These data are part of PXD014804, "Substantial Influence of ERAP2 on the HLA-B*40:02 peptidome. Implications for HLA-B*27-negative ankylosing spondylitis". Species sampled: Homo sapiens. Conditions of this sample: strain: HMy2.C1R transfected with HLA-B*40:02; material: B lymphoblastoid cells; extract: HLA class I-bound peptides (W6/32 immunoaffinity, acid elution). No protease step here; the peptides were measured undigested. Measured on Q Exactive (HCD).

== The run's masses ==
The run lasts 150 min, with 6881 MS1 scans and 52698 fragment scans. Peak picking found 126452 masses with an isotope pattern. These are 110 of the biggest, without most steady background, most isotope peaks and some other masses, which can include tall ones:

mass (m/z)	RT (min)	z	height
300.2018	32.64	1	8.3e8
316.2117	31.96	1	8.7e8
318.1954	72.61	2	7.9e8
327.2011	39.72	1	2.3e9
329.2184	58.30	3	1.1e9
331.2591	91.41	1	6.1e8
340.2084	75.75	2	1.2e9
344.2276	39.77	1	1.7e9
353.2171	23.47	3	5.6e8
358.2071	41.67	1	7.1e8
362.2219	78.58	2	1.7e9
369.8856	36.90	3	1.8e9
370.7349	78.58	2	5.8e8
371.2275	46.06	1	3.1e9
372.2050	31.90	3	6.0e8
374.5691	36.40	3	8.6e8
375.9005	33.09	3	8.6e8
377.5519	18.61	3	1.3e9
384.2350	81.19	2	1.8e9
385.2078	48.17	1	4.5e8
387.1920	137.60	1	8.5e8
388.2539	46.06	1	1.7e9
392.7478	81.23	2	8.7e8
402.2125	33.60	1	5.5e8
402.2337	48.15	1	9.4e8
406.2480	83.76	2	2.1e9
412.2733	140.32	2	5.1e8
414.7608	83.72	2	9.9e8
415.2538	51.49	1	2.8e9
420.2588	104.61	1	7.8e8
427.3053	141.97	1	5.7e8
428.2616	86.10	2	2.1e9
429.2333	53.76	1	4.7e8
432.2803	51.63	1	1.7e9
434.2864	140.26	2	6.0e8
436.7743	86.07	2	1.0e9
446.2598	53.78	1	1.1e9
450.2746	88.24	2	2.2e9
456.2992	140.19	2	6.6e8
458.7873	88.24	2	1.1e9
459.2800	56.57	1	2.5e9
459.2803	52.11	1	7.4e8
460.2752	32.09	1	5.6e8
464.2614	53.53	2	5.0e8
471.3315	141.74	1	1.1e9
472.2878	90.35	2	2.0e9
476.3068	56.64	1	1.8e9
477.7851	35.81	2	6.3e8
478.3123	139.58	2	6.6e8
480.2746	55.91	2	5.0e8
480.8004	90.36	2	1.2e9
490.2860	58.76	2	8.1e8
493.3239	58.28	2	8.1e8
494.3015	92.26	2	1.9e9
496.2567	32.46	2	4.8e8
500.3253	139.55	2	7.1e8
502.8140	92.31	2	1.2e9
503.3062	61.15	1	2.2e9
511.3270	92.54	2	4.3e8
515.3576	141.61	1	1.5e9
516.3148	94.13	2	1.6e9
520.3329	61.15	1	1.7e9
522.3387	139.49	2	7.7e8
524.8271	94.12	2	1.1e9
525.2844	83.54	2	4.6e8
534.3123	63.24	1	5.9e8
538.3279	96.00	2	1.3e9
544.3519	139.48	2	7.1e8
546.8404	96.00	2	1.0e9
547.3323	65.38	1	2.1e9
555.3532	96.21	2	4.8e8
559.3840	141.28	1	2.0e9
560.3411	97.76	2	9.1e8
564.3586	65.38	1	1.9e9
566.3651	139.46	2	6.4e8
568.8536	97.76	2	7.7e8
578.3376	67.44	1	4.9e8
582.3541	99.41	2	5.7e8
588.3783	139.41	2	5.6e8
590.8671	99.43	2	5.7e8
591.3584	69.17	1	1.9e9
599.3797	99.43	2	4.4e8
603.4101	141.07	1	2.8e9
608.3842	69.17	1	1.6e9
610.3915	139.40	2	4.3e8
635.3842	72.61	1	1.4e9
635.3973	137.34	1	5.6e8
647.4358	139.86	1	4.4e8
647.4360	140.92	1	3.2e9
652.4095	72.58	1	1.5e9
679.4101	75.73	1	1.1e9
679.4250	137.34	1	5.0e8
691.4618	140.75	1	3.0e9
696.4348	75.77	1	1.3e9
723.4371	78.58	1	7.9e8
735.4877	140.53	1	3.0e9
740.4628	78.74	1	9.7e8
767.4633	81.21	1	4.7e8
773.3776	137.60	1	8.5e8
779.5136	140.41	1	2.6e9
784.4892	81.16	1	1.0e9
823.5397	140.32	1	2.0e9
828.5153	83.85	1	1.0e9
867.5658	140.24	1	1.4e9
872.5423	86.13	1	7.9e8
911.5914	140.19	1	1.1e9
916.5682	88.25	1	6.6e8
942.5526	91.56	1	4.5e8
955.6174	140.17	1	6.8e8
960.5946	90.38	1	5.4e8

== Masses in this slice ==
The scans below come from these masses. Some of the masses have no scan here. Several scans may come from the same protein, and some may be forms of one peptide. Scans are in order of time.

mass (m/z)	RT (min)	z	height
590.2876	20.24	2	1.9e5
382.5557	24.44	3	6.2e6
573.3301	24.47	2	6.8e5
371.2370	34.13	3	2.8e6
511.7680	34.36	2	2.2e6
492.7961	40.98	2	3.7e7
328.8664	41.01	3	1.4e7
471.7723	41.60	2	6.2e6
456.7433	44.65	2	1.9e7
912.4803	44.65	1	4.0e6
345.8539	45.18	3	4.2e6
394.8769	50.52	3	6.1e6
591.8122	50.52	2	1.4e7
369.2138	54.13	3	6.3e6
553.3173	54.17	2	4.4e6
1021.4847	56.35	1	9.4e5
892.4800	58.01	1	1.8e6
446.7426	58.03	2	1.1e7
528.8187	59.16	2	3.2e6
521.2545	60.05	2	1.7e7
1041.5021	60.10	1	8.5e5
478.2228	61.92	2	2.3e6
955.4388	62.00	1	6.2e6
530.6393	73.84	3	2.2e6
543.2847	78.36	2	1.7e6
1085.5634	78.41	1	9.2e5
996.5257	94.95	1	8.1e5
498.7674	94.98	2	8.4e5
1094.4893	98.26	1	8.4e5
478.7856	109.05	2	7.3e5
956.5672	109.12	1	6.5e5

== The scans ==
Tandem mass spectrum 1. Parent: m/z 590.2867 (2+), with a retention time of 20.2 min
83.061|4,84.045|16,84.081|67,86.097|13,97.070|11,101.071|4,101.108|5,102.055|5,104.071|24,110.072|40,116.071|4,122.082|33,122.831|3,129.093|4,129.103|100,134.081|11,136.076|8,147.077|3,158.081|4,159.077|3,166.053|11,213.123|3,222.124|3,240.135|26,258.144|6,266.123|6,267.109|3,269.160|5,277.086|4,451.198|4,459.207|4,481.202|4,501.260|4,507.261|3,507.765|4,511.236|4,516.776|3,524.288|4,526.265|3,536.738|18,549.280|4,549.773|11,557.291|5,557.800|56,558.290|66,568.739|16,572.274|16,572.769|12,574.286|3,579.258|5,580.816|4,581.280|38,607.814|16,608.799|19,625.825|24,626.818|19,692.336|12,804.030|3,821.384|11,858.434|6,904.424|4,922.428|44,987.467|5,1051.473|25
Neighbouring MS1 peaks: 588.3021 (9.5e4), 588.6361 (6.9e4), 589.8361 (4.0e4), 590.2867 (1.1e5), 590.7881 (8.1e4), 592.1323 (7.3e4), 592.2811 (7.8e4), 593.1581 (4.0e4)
Proposed sequence: KETELQREM[+15.9949] - confident, 99%
Interpreted peaks:
166.05,y1
451.20,y3
579.26,y4
692.34,y5
821.38,y6
922.43,y7
1051.47,y8
258.14,b2
507.77,b8++
277.09,y2-H2O
858.43,y7-CH4SO
904.42,y7-H2O
240.14,b2-H2O
101.11,a1
558.29,prec-CH4SO++
581.28,prec-H2O++
84.05,imm E-H2O
84.08,imm K-NH3
86.10,imm L/I
101.07,imm Q
102.06,imm E

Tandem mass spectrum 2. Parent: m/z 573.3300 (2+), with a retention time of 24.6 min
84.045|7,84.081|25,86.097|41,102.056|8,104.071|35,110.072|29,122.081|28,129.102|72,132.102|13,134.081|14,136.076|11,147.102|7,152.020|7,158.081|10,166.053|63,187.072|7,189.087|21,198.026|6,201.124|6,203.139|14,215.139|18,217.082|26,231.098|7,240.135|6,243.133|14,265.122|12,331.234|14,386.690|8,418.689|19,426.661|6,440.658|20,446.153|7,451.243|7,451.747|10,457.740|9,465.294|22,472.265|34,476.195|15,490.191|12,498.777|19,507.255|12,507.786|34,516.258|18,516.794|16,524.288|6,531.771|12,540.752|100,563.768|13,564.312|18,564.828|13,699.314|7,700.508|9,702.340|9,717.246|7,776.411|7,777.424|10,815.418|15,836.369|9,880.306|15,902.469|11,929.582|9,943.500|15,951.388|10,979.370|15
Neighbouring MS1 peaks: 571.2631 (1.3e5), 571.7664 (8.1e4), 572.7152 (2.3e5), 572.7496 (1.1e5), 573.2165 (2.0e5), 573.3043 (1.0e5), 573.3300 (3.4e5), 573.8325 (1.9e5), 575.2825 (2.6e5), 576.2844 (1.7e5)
Proposed sequence: SENDKKIKAL - confident, 99%
Interpreted peaks:
132.10,y1
203.14,y2
331.23,y3
700.51,y6
929.58,y8
465.29,y8++
217.08,b2
446.15,b4
702.34,b6
815.42,b7
472.27,b8++
507.79,b9++
498.78,b9-H2O++
189.09,a2
84.05,imm E-H2O
84.08,imm K-NH3
86.10,imm L/I
102.06,imm E

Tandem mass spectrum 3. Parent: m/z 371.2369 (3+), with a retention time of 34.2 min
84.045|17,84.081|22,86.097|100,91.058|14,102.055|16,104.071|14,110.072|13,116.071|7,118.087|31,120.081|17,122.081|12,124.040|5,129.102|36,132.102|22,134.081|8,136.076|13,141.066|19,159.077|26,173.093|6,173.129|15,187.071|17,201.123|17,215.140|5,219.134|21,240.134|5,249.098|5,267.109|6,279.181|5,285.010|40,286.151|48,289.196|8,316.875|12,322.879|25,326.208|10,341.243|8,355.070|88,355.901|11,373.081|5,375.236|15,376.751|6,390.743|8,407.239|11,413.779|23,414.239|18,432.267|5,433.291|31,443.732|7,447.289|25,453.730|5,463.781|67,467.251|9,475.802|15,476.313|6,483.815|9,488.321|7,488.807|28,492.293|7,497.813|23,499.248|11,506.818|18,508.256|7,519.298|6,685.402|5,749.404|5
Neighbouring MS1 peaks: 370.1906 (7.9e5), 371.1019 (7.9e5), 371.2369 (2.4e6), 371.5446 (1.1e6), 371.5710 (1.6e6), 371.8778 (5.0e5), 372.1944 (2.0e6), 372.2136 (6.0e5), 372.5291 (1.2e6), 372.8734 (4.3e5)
Proposed sequence: REPRKIITV - probable, 95%
Interpreted peaks:
118.09,y1
219.13,y2
413.78,y7++
286.15,b2
390.74,b6++
447.29,b7++
497.81,b8++
201.12,y2-H2O
488.81,b8-H2O++
84.05,imm E-H2O
84.08,imm K-NH3
86.10,imm L/I
102.06,imm E

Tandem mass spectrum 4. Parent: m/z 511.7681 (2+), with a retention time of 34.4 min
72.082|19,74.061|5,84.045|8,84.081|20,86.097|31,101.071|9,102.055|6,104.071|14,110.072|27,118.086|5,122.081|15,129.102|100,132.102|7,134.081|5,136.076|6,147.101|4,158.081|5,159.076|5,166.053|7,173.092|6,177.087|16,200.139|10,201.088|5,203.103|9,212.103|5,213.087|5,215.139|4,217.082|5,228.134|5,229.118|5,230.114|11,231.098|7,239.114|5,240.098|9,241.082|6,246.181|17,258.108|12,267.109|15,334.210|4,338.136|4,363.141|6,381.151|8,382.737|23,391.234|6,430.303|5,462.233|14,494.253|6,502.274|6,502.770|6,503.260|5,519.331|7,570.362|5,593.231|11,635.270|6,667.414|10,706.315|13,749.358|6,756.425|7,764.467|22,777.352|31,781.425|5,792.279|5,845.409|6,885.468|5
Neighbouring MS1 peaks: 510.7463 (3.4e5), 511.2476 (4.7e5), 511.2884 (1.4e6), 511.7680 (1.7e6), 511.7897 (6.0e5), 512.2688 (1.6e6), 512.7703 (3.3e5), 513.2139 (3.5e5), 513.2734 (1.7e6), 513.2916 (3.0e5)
Proposed sequence: HENPDLAKV - confident, 99%
Interpreted peaks:
118.09,y1
246.18,y2
430.30,y4
756.43,y7
885.47,y8
267.11,b2
381.15,b3
593.23,b5
706.32,b6
777.35,b7
363.14,b3-H2O
239.11,a2
749.36,a7
72.08,imm V
84.05,imm E-H2O
84.08,imm K-NH3
86.10,imm L/I
102.06,imm E
110.07,imm H

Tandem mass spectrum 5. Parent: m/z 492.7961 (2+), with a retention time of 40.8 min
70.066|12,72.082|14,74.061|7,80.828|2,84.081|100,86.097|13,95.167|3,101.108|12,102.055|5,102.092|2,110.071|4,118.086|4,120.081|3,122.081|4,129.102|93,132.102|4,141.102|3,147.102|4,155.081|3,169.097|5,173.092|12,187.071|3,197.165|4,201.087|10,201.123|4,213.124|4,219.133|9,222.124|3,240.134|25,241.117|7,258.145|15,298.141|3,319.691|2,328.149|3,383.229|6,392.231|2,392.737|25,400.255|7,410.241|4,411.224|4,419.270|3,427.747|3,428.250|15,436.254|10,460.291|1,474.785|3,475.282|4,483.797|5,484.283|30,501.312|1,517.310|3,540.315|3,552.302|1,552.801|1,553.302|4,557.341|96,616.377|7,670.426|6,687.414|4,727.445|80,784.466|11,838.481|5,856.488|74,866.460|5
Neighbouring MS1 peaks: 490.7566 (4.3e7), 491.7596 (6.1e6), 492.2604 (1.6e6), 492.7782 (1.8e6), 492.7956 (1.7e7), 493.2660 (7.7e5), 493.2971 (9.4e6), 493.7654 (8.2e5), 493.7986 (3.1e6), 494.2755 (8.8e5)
Proposed sequence: KEGLPTRAL - confident, 99%
Interpreted peaks:
132.10,y1
460.29,y4
557.34,y5
670.43,y6
727.45,y7
856.49,y8
258.15,b2
428.25,b4
540.32,y5-NH3
838.48,y8-H2O
240.13,b2-H2O
241.12,b2-NH3
298.14,b3-NH3
410.24,b4-H2O
411.22,b4-NH3
101.11,a1
400.26,a4
484.28,prec-NH3++
187.07,internal EG
70.07,imm P
74.06,imm T
84.08,imm K-NH3
86.10,imm L/I
102.06,imm E
Likely interfering peptide: AEPAVQRTL/2 at m/z 492.78, with b2 201.09, y4 517.31, y5 616.38, y6 687.41, y7 784.47

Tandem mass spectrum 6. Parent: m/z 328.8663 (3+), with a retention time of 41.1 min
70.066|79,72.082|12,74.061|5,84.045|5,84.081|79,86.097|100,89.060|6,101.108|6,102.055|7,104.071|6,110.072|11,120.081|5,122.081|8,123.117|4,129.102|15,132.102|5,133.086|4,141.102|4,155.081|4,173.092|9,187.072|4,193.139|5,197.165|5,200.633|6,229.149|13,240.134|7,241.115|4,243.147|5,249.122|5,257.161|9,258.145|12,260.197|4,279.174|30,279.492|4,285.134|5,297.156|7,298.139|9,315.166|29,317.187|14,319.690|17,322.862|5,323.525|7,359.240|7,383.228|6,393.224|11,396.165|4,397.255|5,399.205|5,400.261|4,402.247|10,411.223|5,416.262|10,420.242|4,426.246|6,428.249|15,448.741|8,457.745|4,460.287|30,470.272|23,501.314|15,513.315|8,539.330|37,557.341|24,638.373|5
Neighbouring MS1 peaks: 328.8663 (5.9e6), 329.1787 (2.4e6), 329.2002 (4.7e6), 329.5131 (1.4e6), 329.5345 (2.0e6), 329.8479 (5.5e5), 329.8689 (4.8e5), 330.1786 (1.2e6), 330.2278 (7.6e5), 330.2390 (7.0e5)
Same neutral mass as scan 5, in a different charge state and at about the same time. Recurring here: scan 5's b2, b4, y1, y4 and y5.
Proposed sequence: KEGLPTRAL - confident, 99%
Interpreted peaks:
132.10,y1
359.24,y3
460.29,y4
557.34,y5
279.17,y5++
258.15,b2
315.17,b3
428.25,b4
539.33,y5-H2O
240.13,b2-H2O
241.12,b2-NH3
297.16,b3-H2O
298.14,b3-NH3
411.22,b4-NH3
101.11,a1
322.86,prec-H2O+++
187.07,internal EG
426.25,internal PTRA
70.07,imm P
74.06,imm T
84.05,imm E-H2O
84.08,imm K-NH3
86.10,imm L/I
102.06,imm E

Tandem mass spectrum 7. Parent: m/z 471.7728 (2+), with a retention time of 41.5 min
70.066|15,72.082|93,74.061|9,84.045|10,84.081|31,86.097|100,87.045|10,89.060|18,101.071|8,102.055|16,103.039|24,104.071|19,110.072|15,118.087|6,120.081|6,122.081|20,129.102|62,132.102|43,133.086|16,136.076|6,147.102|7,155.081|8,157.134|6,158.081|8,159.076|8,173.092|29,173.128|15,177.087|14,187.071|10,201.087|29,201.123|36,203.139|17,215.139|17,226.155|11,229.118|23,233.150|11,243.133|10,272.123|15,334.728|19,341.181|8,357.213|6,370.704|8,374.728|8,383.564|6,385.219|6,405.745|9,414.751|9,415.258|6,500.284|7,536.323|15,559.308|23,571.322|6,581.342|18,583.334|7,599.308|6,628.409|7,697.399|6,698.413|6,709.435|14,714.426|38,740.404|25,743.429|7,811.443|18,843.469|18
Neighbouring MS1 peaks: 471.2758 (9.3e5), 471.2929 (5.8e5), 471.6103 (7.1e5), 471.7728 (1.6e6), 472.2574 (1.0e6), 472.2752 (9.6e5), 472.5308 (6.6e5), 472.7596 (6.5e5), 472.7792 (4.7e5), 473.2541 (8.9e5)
Proposed sequence: VEARVGQAL - probable, 95%; or VERINQAL - unlikely, 5%
Interpreted peaks (best match):
132.10,y1
203.14,y2
714.43,y7
843.47,y8
229.12,b2
740.40,b7
370.70,b7++
811.44,b8
697.40,y7-NH3
201.12,a2
72.08,imm V
84.05,imm E-H2O
86.10,imm L/I
101.07,imm Q
102.06,imm E

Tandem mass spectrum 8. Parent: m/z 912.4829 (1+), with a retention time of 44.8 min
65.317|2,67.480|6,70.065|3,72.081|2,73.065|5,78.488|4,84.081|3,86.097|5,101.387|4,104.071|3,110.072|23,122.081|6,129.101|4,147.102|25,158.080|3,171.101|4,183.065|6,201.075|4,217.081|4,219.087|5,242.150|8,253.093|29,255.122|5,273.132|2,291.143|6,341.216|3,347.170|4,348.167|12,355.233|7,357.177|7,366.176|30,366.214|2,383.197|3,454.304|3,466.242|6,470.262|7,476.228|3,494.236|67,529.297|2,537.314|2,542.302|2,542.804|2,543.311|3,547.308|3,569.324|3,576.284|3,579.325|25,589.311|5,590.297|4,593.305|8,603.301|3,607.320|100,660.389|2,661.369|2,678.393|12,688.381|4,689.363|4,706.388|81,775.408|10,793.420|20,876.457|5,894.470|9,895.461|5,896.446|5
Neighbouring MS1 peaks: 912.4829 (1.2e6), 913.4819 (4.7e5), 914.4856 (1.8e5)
Proposed sequence: HDIQIVST - confident, 99%
Interpreted peaks:
547.31,y5
660.39,y6
253.09,b2
366.18,b3
494.24,b4
607.32,b5
706.39,b6
793.42,b7
529.30,y5-H2O
476.23,b4-H2O
589.31,b5-H2O
590.30,b5-NH3
688.38,b6-H2O
689.36,b6-NH3
466.24,a4
579.33,a5
678.39,a6
894.47,prec-H2O
242.15,internal IQ
341.22,internal QIV
355.23,internal IQI
357.18,internal DIQ
454.30,internal IQIV
470.26,internal DIQI
72.08,imm V
86.10,imm L/I
110.07,imm H

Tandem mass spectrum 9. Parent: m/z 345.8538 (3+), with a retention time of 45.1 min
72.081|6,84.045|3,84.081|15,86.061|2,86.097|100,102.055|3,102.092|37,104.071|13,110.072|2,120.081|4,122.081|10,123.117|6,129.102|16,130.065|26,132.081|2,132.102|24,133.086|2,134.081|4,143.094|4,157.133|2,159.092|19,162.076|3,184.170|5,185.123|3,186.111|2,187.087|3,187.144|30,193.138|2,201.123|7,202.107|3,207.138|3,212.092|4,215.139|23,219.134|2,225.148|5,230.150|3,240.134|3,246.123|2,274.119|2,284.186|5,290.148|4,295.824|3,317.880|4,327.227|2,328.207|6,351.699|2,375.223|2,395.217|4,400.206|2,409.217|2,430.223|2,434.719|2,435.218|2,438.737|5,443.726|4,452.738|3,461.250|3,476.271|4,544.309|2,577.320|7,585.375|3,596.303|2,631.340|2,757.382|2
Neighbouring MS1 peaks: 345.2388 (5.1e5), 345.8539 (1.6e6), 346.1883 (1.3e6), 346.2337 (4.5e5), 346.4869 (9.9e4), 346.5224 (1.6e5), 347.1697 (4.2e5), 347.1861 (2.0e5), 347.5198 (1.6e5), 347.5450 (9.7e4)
Proposed sequence: KEKASWSSL - probable, 90%
Interpreted peaks:
132.10,y1
219.13,y2
544.31,b5
409.22,b7++
201.12,y2-H2O
240.13,b2-H2O
400.21,b7-H2O++
443.73,b8-H2O++
230.15,a2
84.05,imm E-H2O
84.08,imm K-NH3
86.10,imm L/I
102.06,imm E
159.09,imm W

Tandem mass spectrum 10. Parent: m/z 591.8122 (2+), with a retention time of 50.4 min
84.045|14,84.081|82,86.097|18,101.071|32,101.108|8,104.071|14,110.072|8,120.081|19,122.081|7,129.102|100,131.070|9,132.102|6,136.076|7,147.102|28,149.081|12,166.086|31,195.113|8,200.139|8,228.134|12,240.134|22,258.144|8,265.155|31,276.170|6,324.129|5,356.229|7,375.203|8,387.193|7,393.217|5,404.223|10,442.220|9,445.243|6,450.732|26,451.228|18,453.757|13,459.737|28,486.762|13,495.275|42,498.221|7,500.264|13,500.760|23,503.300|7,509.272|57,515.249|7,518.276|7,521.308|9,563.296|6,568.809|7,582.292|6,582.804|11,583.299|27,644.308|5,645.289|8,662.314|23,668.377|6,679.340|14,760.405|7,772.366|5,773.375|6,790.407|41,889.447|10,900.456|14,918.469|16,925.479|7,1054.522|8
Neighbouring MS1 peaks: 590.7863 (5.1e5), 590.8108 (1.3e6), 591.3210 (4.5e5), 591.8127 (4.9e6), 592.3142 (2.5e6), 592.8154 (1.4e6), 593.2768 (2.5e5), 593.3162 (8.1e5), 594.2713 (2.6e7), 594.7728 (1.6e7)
Proposed sequence: KEEQFKQVF - confident, 99%
Interpreted peaks:
166.09,y1
265.16,y2
393.22,y3
521.31,y4
668.38,y5
925.48,y7
1054.52,y8
258.14,b2
515.25,b4
662.31,b5
790.41,b6
918.47,b7
459.74,b7++
509.27,b8++
375.20,y3-H2O
503.30,y4-H2O
240.13,b2-H2O
498.22,b4-NH3
644.31,b5-H2O
645.29,b5-NH3
900.46,b7-H2O
450.73,b7-H2O++
451.23,b7-NH3++
500.26,b8-H2O++
500.76,b8-NH3++
101.11,a1
582.80,prec-H2O++
583.30,prec-NH3++
200.14,internal QV-CO
228.13,internal QV
276.17,internal FK
356.23,internal KQV
84.05,imm E-H2O
84.08,imm K-NH3
101.07,imm Q
120.08,imm F

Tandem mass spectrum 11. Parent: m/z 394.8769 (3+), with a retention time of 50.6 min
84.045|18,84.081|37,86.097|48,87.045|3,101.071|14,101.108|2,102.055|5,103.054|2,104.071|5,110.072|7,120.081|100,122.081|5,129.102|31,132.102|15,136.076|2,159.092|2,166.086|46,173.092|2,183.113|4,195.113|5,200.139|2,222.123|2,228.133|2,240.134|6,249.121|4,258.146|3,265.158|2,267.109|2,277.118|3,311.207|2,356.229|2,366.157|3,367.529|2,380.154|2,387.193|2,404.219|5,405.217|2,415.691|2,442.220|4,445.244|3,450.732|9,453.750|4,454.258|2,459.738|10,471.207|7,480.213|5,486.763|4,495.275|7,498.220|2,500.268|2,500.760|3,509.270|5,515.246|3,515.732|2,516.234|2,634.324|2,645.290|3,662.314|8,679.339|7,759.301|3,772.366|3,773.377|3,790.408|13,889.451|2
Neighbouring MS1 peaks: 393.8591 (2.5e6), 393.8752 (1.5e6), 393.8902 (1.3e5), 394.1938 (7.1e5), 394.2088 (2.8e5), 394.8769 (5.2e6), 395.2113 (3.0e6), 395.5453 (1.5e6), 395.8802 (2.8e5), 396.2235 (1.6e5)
The same neutral mass as scan 10, in a different charge state and at about the same time. Shared peaks include that scan's b2, b4, b5, b6, b7++, b8++, y1 and y2.
Proposed sequence: KEEQFKQVF - confident, 99%
Interpreted peaks:
166.09,y1
265.16,y2
258.15,b2
515.25,b4
662.31,b5
790.41,b6
459.74,b7++
509.27,b8++
240.13,b2-H2O
498.22,b4-NH3
249.12,b4-H2O++
645.29,b5-NH3
773.38,b6-NH3
450.73,b7-H2O++
500.27,b8-H2O++
500.76,b8-NH3++
101.11,a1
634.32,a5
200.14,internal QV-CO
228.13,internal QV
356.23,internal KQV
84.05,imm E-H2O
84.08,imm K-NH3
101.07,imm Q
102.06,imm E
120.08,imm F

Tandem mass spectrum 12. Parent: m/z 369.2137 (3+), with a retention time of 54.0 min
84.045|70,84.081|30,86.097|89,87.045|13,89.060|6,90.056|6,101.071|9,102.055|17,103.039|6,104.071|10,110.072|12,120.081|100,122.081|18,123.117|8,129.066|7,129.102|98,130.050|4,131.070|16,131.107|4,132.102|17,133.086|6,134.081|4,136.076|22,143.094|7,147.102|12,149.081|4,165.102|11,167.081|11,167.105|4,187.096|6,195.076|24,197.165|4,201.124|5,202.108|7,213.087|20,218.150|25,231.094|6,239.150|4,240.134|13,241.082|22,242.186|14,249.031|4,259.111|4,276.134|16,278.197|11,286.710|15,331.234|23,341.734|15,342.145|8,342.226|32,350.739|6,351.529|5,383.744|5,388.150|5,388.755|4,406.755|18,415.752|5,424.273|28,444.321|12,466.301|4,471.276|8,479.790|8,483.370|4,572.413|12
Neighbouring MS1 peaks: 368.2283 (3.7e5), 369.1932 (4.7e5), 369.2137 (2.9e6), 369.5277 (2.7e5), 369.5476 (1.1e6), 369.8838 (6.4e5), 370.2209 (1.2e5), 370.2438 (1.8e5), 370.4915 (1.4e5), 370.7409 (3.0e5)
Proposed sequence: EEFQKILKA - confident, 99%
Interpreted peaks:
90.06,y1
218.15,y2
331.23,y3
444.32,y4
572.41,y5
286.71,y5++
350.74,y6++
424.27,y7++
201.12,y2-NH3
278.20,y5-NH3++
342.23,y6-NH3++
479.79,y8-H2O++
241.08,b2-H2O
388.15,b3-H2O
102.06,a1
231.09,a2
242.19,internal KI
276.13,internal FQ
84.05,imm E-H2O
84.08,imm K-NH3
86.10,imm L/I
101.07,imm Q
120.08,imm F

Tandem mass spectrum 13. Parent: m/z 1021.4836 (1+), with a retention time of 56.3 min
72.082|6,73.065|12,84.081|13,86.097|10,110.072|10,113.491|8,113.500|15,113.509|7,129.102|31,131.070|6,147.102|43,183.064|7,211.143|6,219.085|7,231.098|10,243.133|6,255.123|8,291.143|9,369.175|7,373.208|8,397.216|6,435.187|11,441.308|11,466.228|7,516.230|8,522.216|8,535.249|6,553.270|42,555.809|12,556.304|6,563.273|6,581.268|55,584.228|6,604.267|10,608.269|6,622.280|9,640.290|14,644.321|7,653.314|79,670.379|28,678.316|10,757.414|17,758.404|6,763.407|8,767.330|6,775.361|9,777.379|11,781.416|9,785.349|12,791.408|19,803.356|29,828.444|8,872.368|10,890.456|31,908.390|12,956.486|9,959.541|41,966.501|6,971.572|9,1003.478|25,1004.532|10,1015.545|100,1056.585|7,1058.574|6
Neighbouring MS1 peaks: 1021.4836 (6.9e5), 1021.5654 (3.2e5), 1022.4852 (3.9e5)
Proposed sequence: [-17.0265]-QEKPSSYSL - confident, 99%
Interpreted peaks:
653.31,y6
781.42,y7
369.18,b3
466.23,b4
553.27,b5
640.29,b6
803.36,b7
763.41,y7-H2O
535.25,b5-H2O
622.28,b6-H2O
785.35,b7-H2O
872.37,b8-H2O
775.36,a7
1003.48,prec-H2O
435.19,internal PSSY
522.22,internal PSSYS
84.08,imm K-NH3
86.10,imm L/I
Likely interfering peptide: IESNHPIVL/1 at m/z 1021.57, with b2 243.13, y4 441.31, b5 581.27, b6 678.32, b7 791.41

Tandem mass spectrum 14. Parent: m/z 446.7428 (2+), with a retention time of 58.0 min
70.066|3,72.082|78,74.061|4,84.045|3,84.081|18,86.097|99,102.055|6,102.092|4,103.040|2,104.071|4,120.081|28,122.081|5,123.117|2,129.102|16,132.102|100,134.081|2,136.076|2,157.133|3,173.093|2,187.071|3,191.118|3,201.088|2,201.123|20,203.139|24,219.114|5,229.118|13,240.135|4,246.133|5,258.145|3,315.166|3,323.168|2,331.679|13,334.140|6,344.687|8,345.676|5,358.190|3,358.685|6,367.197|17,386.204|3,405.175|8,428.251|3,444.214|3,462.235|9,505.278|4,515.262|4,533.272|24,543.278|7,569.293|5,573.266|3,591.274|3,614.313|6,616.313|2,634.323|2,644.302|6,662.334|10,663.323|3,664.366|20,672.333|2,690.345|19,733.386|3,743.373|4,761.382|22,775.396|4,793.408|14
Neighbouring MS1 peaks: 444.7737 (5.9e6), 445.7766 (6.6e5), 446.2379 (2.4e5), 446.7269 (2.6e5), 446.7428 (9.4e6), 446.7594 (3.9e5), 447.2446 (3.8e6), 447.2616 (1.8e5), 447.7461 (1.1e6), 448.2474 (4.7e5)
Proposed sequence: VEKGEFAL - confident, 99%
Interpreted peaks:
132.10,y1
203.14,y2
664.37,y6
793.41,y7
229.12,b2
543.28,b5
690.35,b6
345.68,b6++
761.38,b7
775.40,y7-H2O
672.33,b6-H2O
743.37,b7-H2O
201.12,a2
733.39,a7
187.07,internal GE
191.12,internal FA-CO
219.11,internal FA
240.14,internal EK-H2O
258.15,internal EK
315.17,internal EKG
334.14,internal GEF
405.18,internal GEFA
462.24,internal KGEF
72.08,imm V
84.05,imm E-H2O
84.08,imm K-NH3
86.10,imm L/I
102.06,imm E
120.08,imm F

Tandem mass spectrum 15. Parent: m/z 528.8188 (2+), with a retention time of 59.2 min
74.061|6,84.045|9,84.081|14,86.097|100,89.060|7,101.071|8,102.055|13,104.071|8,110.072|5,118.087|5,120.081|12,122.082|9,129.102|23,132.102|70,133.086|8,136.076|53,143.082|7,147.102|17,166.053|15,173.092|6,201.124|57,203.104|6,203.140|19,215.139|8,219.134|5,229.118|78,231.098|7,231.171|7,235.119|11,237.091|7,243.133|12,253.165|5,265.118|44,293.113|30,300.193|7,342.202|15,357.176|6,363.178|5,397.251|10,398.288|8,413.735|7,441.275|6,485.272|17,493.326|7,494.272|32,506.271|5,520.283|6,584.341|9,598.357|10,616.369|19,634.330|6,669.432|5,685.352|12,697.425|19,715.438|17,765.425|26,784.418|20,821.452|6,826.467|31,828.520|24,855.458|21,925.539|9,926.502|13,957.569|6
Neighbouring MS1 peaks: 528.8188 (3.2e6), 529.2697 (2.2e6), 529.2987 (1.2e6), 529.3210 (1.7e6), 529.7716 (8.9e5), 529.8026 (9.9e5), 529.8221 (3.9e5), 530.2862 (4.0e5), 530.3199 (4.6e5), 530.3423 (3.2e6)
Proposed sequence: VEIVKQEVL - confident, 99%
Interpreted peaks:
132.10,y1
231.17,y2
616.37,y5
715.44,y6
828.52,y7
957.57,y8
229.12,b2
342.20,b3
441.28,b4
697.43,b6
826.47,b7
413.74,b7++
925.54,b8
598.36,y5-H2O
201.12,a2
669.43,a6
215.14,internal EI-CO
243.13,internal EI
357.18,internal QEV
485.27,internal VKQE
84.05,imm E-H2O
84.08,imm K-NH3
86.10,imm L/I
101.07,imm Q
102.06,imm E

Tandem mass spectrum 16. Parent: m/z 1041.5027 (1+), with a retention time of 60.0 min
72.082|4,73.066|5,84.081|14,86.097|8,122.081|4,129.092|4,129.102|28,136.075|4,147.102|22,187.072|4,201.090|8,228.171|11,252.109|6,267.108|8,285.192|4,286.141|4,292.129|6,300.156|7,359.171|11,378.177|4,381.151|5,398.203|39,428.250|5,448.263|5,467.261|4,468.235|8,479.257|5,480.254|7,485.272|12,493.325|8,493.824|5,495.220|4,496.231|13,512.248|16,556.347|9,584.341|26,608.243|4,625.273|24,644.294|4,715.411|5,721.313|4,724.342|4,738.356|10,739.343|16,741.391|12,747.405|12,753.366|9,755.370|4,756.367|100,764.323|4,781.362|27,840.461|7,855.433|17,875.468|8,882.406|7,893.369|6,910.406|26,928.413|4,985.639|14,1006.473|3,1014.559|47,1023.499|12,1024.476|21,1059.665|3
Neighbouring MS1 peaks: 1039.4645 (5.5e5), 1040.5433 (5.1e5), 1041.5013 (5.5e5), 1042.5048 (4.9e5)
Proposed sequence: GEVPFNHEI - confident, 99%
Interpreted peaks:
398.20,y3
512.25,y4
756.37,y6
855.43,y7
187.07,b2
286.14,b3
781.36,b7
910.41,b8
495.22,y4-NH3
738.36,y6-H2O
739.34,y6-NH3
753.37,a7
882.41,a8
1024.48,prec-NH3
252.11,internal NH
267.11,internal HE
359.17,internal PFN
381.15,internal NHE
496.23,internal PFNH
625.27,internal PFNHE
72.08,imm V
86.10,imm L/I
Likely interfering peptide: AEVKGVYQF/1 at m/z 1040.54, with b3 300.16, b4 428.25, b5 485.27, b6 584.34, y6 741.39, b7 747.41, y7 840.46, b8 875.47

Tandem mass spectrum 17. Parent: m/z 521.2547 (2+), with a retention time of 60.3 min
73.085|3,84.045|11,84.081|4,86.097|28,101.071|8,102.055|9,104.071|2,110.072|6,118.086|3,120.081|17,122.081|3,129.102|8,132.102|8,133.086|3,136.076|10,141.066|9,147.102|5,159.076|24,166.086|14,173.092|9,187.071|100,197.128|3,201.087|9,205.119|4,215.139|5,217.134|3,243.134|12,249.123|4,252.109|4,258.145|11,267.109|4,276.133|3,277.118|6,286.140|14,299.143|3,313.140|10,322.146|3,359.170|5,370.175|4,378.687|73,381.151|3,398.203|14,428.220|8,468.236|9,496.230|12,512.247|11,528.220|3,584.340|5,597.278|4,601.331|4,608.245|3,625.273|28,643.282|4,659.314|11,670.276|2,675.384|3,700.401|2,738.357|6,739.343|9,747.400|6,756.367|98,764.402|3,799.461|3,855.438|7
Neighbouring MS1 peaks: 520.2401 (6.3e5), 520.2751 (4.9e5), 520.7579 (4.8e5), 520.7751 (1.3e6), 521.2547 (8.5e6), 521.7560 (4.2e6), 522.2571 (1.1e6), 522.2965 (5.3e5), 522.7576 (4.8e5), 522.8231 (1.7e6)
Same neutral mass as scan 16, at another charge and at about the same time. The peaks in common include scan 16's b2, b3, y3, y4, y6 and y7.
Proposed sequence: GEVPFNHEI - confident, 99%
Interpreted peaks:
132.10,y1
398.20,y3
512.25,y4
659.31,y5
756.37,y6
378.69,y6++
855.44,y7
428.22,y7++
187.07,b2
286.14,b3
243.13,y2-H2O
738.36,y6-H2O
739.34,y6-NH3
370.18,y6-NH3++
159.08,a2
258.15,a3
197.13,internal VP
252.11,internal NH
267.11,internal HE
359.17,internal PFN
381.15,internal NHE
496.23,internal PFNH
528.22,internal FNHE
625.27,internal PFNHE
84.05,imm E-H2O
86.10,imm L/I
102.06,imm E
110.07,imm H
120.08,imm F

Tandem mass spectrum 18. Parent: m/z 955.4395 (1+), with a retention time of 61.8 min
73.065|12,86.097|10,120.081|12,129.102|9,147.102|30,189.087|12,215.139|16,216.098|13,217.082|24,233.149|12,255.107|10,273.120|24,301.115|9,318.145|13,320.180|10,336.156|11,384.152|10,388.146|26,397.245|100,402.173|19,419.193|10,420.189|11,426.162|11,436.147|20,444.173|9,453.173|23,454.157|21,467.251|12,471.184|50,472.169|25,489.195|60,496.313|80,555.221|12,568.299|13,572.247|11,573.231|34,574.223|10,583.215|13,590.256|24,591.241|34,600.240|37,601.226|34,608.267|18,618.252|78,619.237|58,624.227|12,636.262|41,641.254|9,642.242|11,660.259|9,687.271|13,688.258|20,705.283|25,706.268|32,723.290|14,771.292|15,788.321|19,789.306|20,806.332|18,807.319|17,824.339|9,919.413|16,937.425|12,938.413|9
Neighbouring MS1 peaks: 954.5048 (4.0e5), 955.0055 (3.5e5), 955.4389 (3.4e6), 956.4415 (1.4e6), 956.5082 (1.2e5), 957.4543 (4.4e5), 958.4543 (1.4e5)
Proposed sequence: SEGNTFSTL - confident, 99%
Interpreted peaks:
233.15,y2
320.18,y3
467.25,y4
568.30,y5
217.08,b2
388.15,b4
489.20,b5
636.26,b6
723.29,b7
824.34,b8
215.14,y2-H2O
471.18,b5-H2O
472.17,b5-NH3
618.25,b6-H2O
619.24,b6-NH3
705.28,b7-H2O
706.27,b7-NH3
806.33,b8-H2O
807.32,b8-NH3
189.09,a2
608.27,a6
937.43,prec-H2O
938.41,prec-NH3
216.10,internal NT
255.11,internal GNT-H2O
273.12,internal GNT
301.12,internal EGN
318.15,internal TFS-H2O
336.16,internal TFS
420.19,internal GNTF
86.10,imm L/I
120.08,imm F

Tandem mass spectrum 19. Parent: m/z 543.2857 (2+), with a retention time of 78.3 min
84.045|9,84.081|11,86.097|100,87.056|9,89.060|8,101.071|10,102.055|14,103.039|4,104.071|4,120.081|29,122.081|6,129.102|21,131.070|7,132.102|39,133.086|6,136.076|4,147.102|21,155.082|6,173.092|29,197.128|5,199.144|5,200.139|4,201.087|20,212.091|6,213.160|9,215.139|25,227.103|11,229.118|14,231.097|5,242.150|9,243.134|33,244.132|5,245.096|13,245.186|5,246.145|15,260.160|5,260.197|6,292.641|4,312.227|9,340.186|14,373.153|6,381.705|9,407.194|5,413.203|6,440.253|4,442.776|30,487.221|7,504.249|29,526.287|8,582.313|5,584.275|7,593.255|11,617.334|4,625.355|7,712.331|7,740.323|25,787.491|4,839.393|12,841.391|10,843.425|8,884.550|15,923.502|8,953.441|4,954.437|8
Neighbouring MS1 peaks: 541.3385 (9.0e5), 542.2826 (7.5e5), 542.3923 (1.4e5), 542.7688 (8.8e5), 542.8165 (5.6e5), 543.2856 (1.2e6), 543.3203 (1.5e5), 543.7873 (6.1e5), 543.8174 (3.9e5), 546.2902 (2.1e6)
Proposed sequence: IEPELPM[+15.9949]QL - probable, 90%
Interpreted peaks:
132.10,y1
260.16,y2
407.19,y3
504.25,y4
617.33,y5
843.43,y7
243.13,b2
340.19,b3
582.31,b5
242.15,y2-H2O
440.25,y4-CH4SO
487.22,y4-NH3
215.14,a2
373.15,internal PM[+15.9949]Q
584.28,internal PELPM[+15.9949]
712.33,internal PELPM[+15.9949]Q
84.05,imm E-H2O
86.10,imm L/I
101.07,imm Q
102.06,imm E

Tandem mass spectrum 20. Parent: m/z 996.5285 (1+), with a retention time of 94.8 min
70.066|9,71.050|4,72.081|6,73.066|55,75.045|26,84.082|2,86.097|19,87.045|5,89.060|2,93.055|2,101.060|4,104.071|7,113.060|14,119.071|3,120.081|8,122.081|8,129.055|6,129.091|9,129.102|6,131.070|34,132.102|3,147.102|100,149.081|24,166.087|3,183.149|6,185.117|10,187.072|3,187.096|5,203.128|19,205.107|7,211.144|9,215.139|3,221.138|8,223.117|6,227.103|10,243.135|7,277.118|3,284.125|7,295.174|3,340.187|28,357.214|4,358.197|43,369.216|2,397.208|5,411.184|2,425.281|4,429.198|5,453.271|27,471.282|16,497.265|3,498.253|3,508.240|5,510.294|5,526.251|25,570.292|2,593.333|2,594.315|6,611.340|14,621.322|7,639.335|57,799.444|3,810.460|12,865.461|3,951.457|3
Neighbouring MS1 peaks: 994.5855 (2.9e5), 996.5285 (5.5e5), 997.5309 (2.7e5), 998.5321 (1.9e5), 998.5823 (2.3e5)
Proposed sequence: GEPLELPEL - confident, 99%
Interpreted peaks:
132.10,y1
358.20,y3
471.28,y4
810.46,y7
187.07,b2
284.13,b3
397.21,b4
526.25,b5
639.34,b6
243.14,y2-H2O
340.19,y3-H2O
453.27,y4-H2O
508.24,b5-H2O
621.32,b6-H2O
369.22,a4
498.25,a5
611.34,a6
70.07,imm P
86.10,imm L/I

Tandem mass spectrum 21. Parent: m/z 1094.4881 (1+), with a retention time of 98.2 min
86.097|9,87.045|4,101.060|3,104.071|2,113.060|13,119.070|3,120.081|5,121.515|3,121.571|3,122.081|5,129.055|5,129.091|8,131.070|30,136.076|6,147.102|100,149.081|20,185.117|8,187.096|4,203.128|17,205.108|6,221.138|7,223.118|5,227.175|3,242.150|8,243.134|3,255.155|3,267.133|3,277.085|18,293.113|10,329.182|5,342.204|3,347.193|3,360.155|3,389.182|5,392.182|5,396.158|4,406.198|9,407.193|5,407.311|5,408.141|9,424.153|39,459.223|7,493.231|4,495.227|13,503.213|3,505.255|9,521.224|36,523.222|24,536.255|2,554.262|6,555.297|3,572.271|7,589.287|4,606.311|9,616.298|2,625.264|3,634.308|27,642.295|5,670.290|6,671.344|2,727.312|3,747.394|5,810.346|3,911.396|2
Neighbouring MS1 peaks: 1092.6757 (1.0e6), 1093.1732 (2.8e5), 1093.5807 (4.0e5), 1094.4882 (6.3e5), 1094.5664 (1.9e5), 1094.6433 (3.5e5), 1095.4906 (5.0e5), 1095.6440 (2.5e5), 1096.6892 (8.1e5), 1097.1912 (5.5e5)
Proposed sequence: M[+15.9949]EFVFGTTF - confident, 99%
Interpreted peaks:
267.13,y2
572.27,y5
671.34,y6
277.09,b2
424.15,b3
523.22,b4
670.29,b5
727.31,b6
407.19,y4-H2O
554.26,y5-H2O
360.16,b3-CH4SO
459.22,b4-CH4SO
810.35,b7-H2O
911.40,b8-H2O
396.16,a3
495.23,a4
642.30,a5
120.08,imm F

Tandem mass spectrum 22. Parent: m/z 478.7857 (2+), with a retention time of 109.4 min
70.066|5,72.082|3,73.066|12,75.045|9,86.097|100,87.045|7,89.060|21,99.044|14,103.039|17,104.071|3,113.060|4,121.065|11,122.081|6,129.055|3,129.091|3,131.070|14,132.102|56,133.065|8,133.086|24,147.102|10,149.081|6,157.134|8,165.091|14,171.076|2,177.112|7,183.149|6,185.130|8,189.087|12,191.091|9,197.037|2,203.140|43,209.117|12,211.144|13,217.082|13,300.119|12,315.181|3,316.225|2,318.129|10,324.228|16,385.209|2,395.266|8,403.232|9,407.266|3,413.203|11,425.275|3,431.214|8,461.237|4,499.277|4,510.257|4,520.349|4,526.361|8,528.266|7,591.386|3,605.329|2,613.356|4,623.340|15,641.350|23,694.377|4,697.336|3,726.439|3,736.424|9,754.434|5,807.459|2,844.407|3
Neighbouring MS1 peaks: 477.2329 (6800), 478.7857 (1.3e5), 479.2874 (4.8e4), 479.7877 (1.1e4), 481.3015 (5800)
Proposed sequence: SETLPLLAL - confident, 99%
Interpreted peaks:
132.10,y1
203.14,y2
316.23,y3
526.36,y5
217.08,b2
318.13,b3
431.21,b4
528.27,b5
641.35,b6
754.43,b7
185.13,y2-H2O
300.12,b3-H2O
413.20,b4-H2O
510.26,b5-H2O
623.34,b6-H2O
736.42,b7-H2O
807.46,b8-H2O
189.09,a2
613.36,a6
726.44,a7
183.15,internal LP-CO
211.14,internal LP
324.23,internal LPL
395.27,internal PLLA
425.28,internal TLPL
70.07,imm P
86.10,imm L/I

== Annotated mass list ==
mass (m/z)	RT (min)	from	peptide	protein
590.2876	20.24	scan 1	KETELQREM[+15.9949]	CENPF
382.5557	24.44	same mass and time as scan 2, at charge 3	SENDKKIKAL	SMC2
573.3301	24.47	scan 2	SENDKKIKAL	SMC2
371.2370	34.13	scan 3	REPRKIITV	EIF4G3
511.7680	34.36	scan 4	HENPDLAKV	NCKAP1L
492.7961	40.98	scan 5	KEGLPTRAL	CENPF
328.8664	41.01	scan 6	KEGLPTRAL	CENPF
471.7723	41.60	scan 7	VEARVGQAL	NUP210
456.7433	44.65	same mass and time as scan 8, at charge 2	HDIQIVST	NUP210
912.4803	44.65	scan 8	HDIQIVST	NUP210
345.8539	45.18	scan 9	KEKASWSSL	COX4I1
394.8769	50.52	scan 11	KEEQFKQVF	COPS6
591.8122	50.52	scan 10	KEEQFKQVF	COPS6
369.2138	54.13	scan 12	EEFQKILKA	MCM10
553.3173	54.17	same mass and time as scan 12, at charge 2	EEFQKILKA	MCM10
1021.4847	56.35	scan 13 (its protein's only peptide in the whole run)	[-17.0265]-QEKPSSYSL	CEP104 (rests on one peptide)
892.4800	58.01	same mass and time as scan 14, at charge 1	VEKGEFAL	CENPF
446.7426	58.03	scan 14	VEKGEFAL	CENPF
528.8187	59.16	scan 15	VEIVKQEVL	EIF4G3
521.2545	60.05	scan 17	GEVPFNHEI	COPS6
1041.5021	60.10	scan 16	GEVPFNHEI	COPS6
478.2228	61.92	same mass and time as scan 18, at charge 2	SEGNTFSTL	NUP210
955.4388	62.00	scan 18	SEGNTFSTL	NUP210
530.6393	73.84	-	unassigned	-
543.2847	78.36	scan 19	IEPELPM[+15.9949]QL	NUP210
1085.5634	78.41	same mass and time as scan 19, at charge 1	IEPELPM[+15.9949]QL	NUP210
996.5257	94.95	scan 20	GEPLELPEL	NCAPH
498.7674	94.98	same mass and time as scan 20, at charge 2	GEPLELPEL	NCAPH
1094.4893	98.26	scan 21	M[+15.9949]EFVFGTTF	SMC2
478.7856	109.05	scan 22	SETLPLLAL	ARPC1B
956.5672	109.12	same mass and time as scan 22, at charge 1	SETLPLLAL	ARPC1B

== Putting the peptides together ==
- Scans 1, 5, 6 and 14: 3 peptides of Centromere protein F (CENPF, P49454). These scans cover residues 9-17, 2098-2105 and 2617-2625 of its 3114 residues.
- Scans 2 and 21: 2 peptides of Structural maintenance of chromosomes protein 2 (SMC2, O95347). These scans cover residues 268-277 and 620-628 of its 1197 residues.
- Scans 3 and 15: 2 peptides of Eukaryotic translation initiation factor 4 gamma 3 (EIF4G3, O43432). These scans cover residues 373-381 and 710-718 of its 1585 residues.
- Scans 7, 8, 18 and 19: 4 peptides of Nuclear pore membrane glycoprotein 210 (NUP210, Q8TEM1). These scans cover residues 117-124, 144-152, 545-553 and 819-827 of its 1887 residues.
- Scans 10, 11, 16 and 17: 2 peptides of COP9 signalosome complex subunit 6 (COPS6, Q7L5N1). These scans cover residues 108-116 and 248-256 of its 327 residues.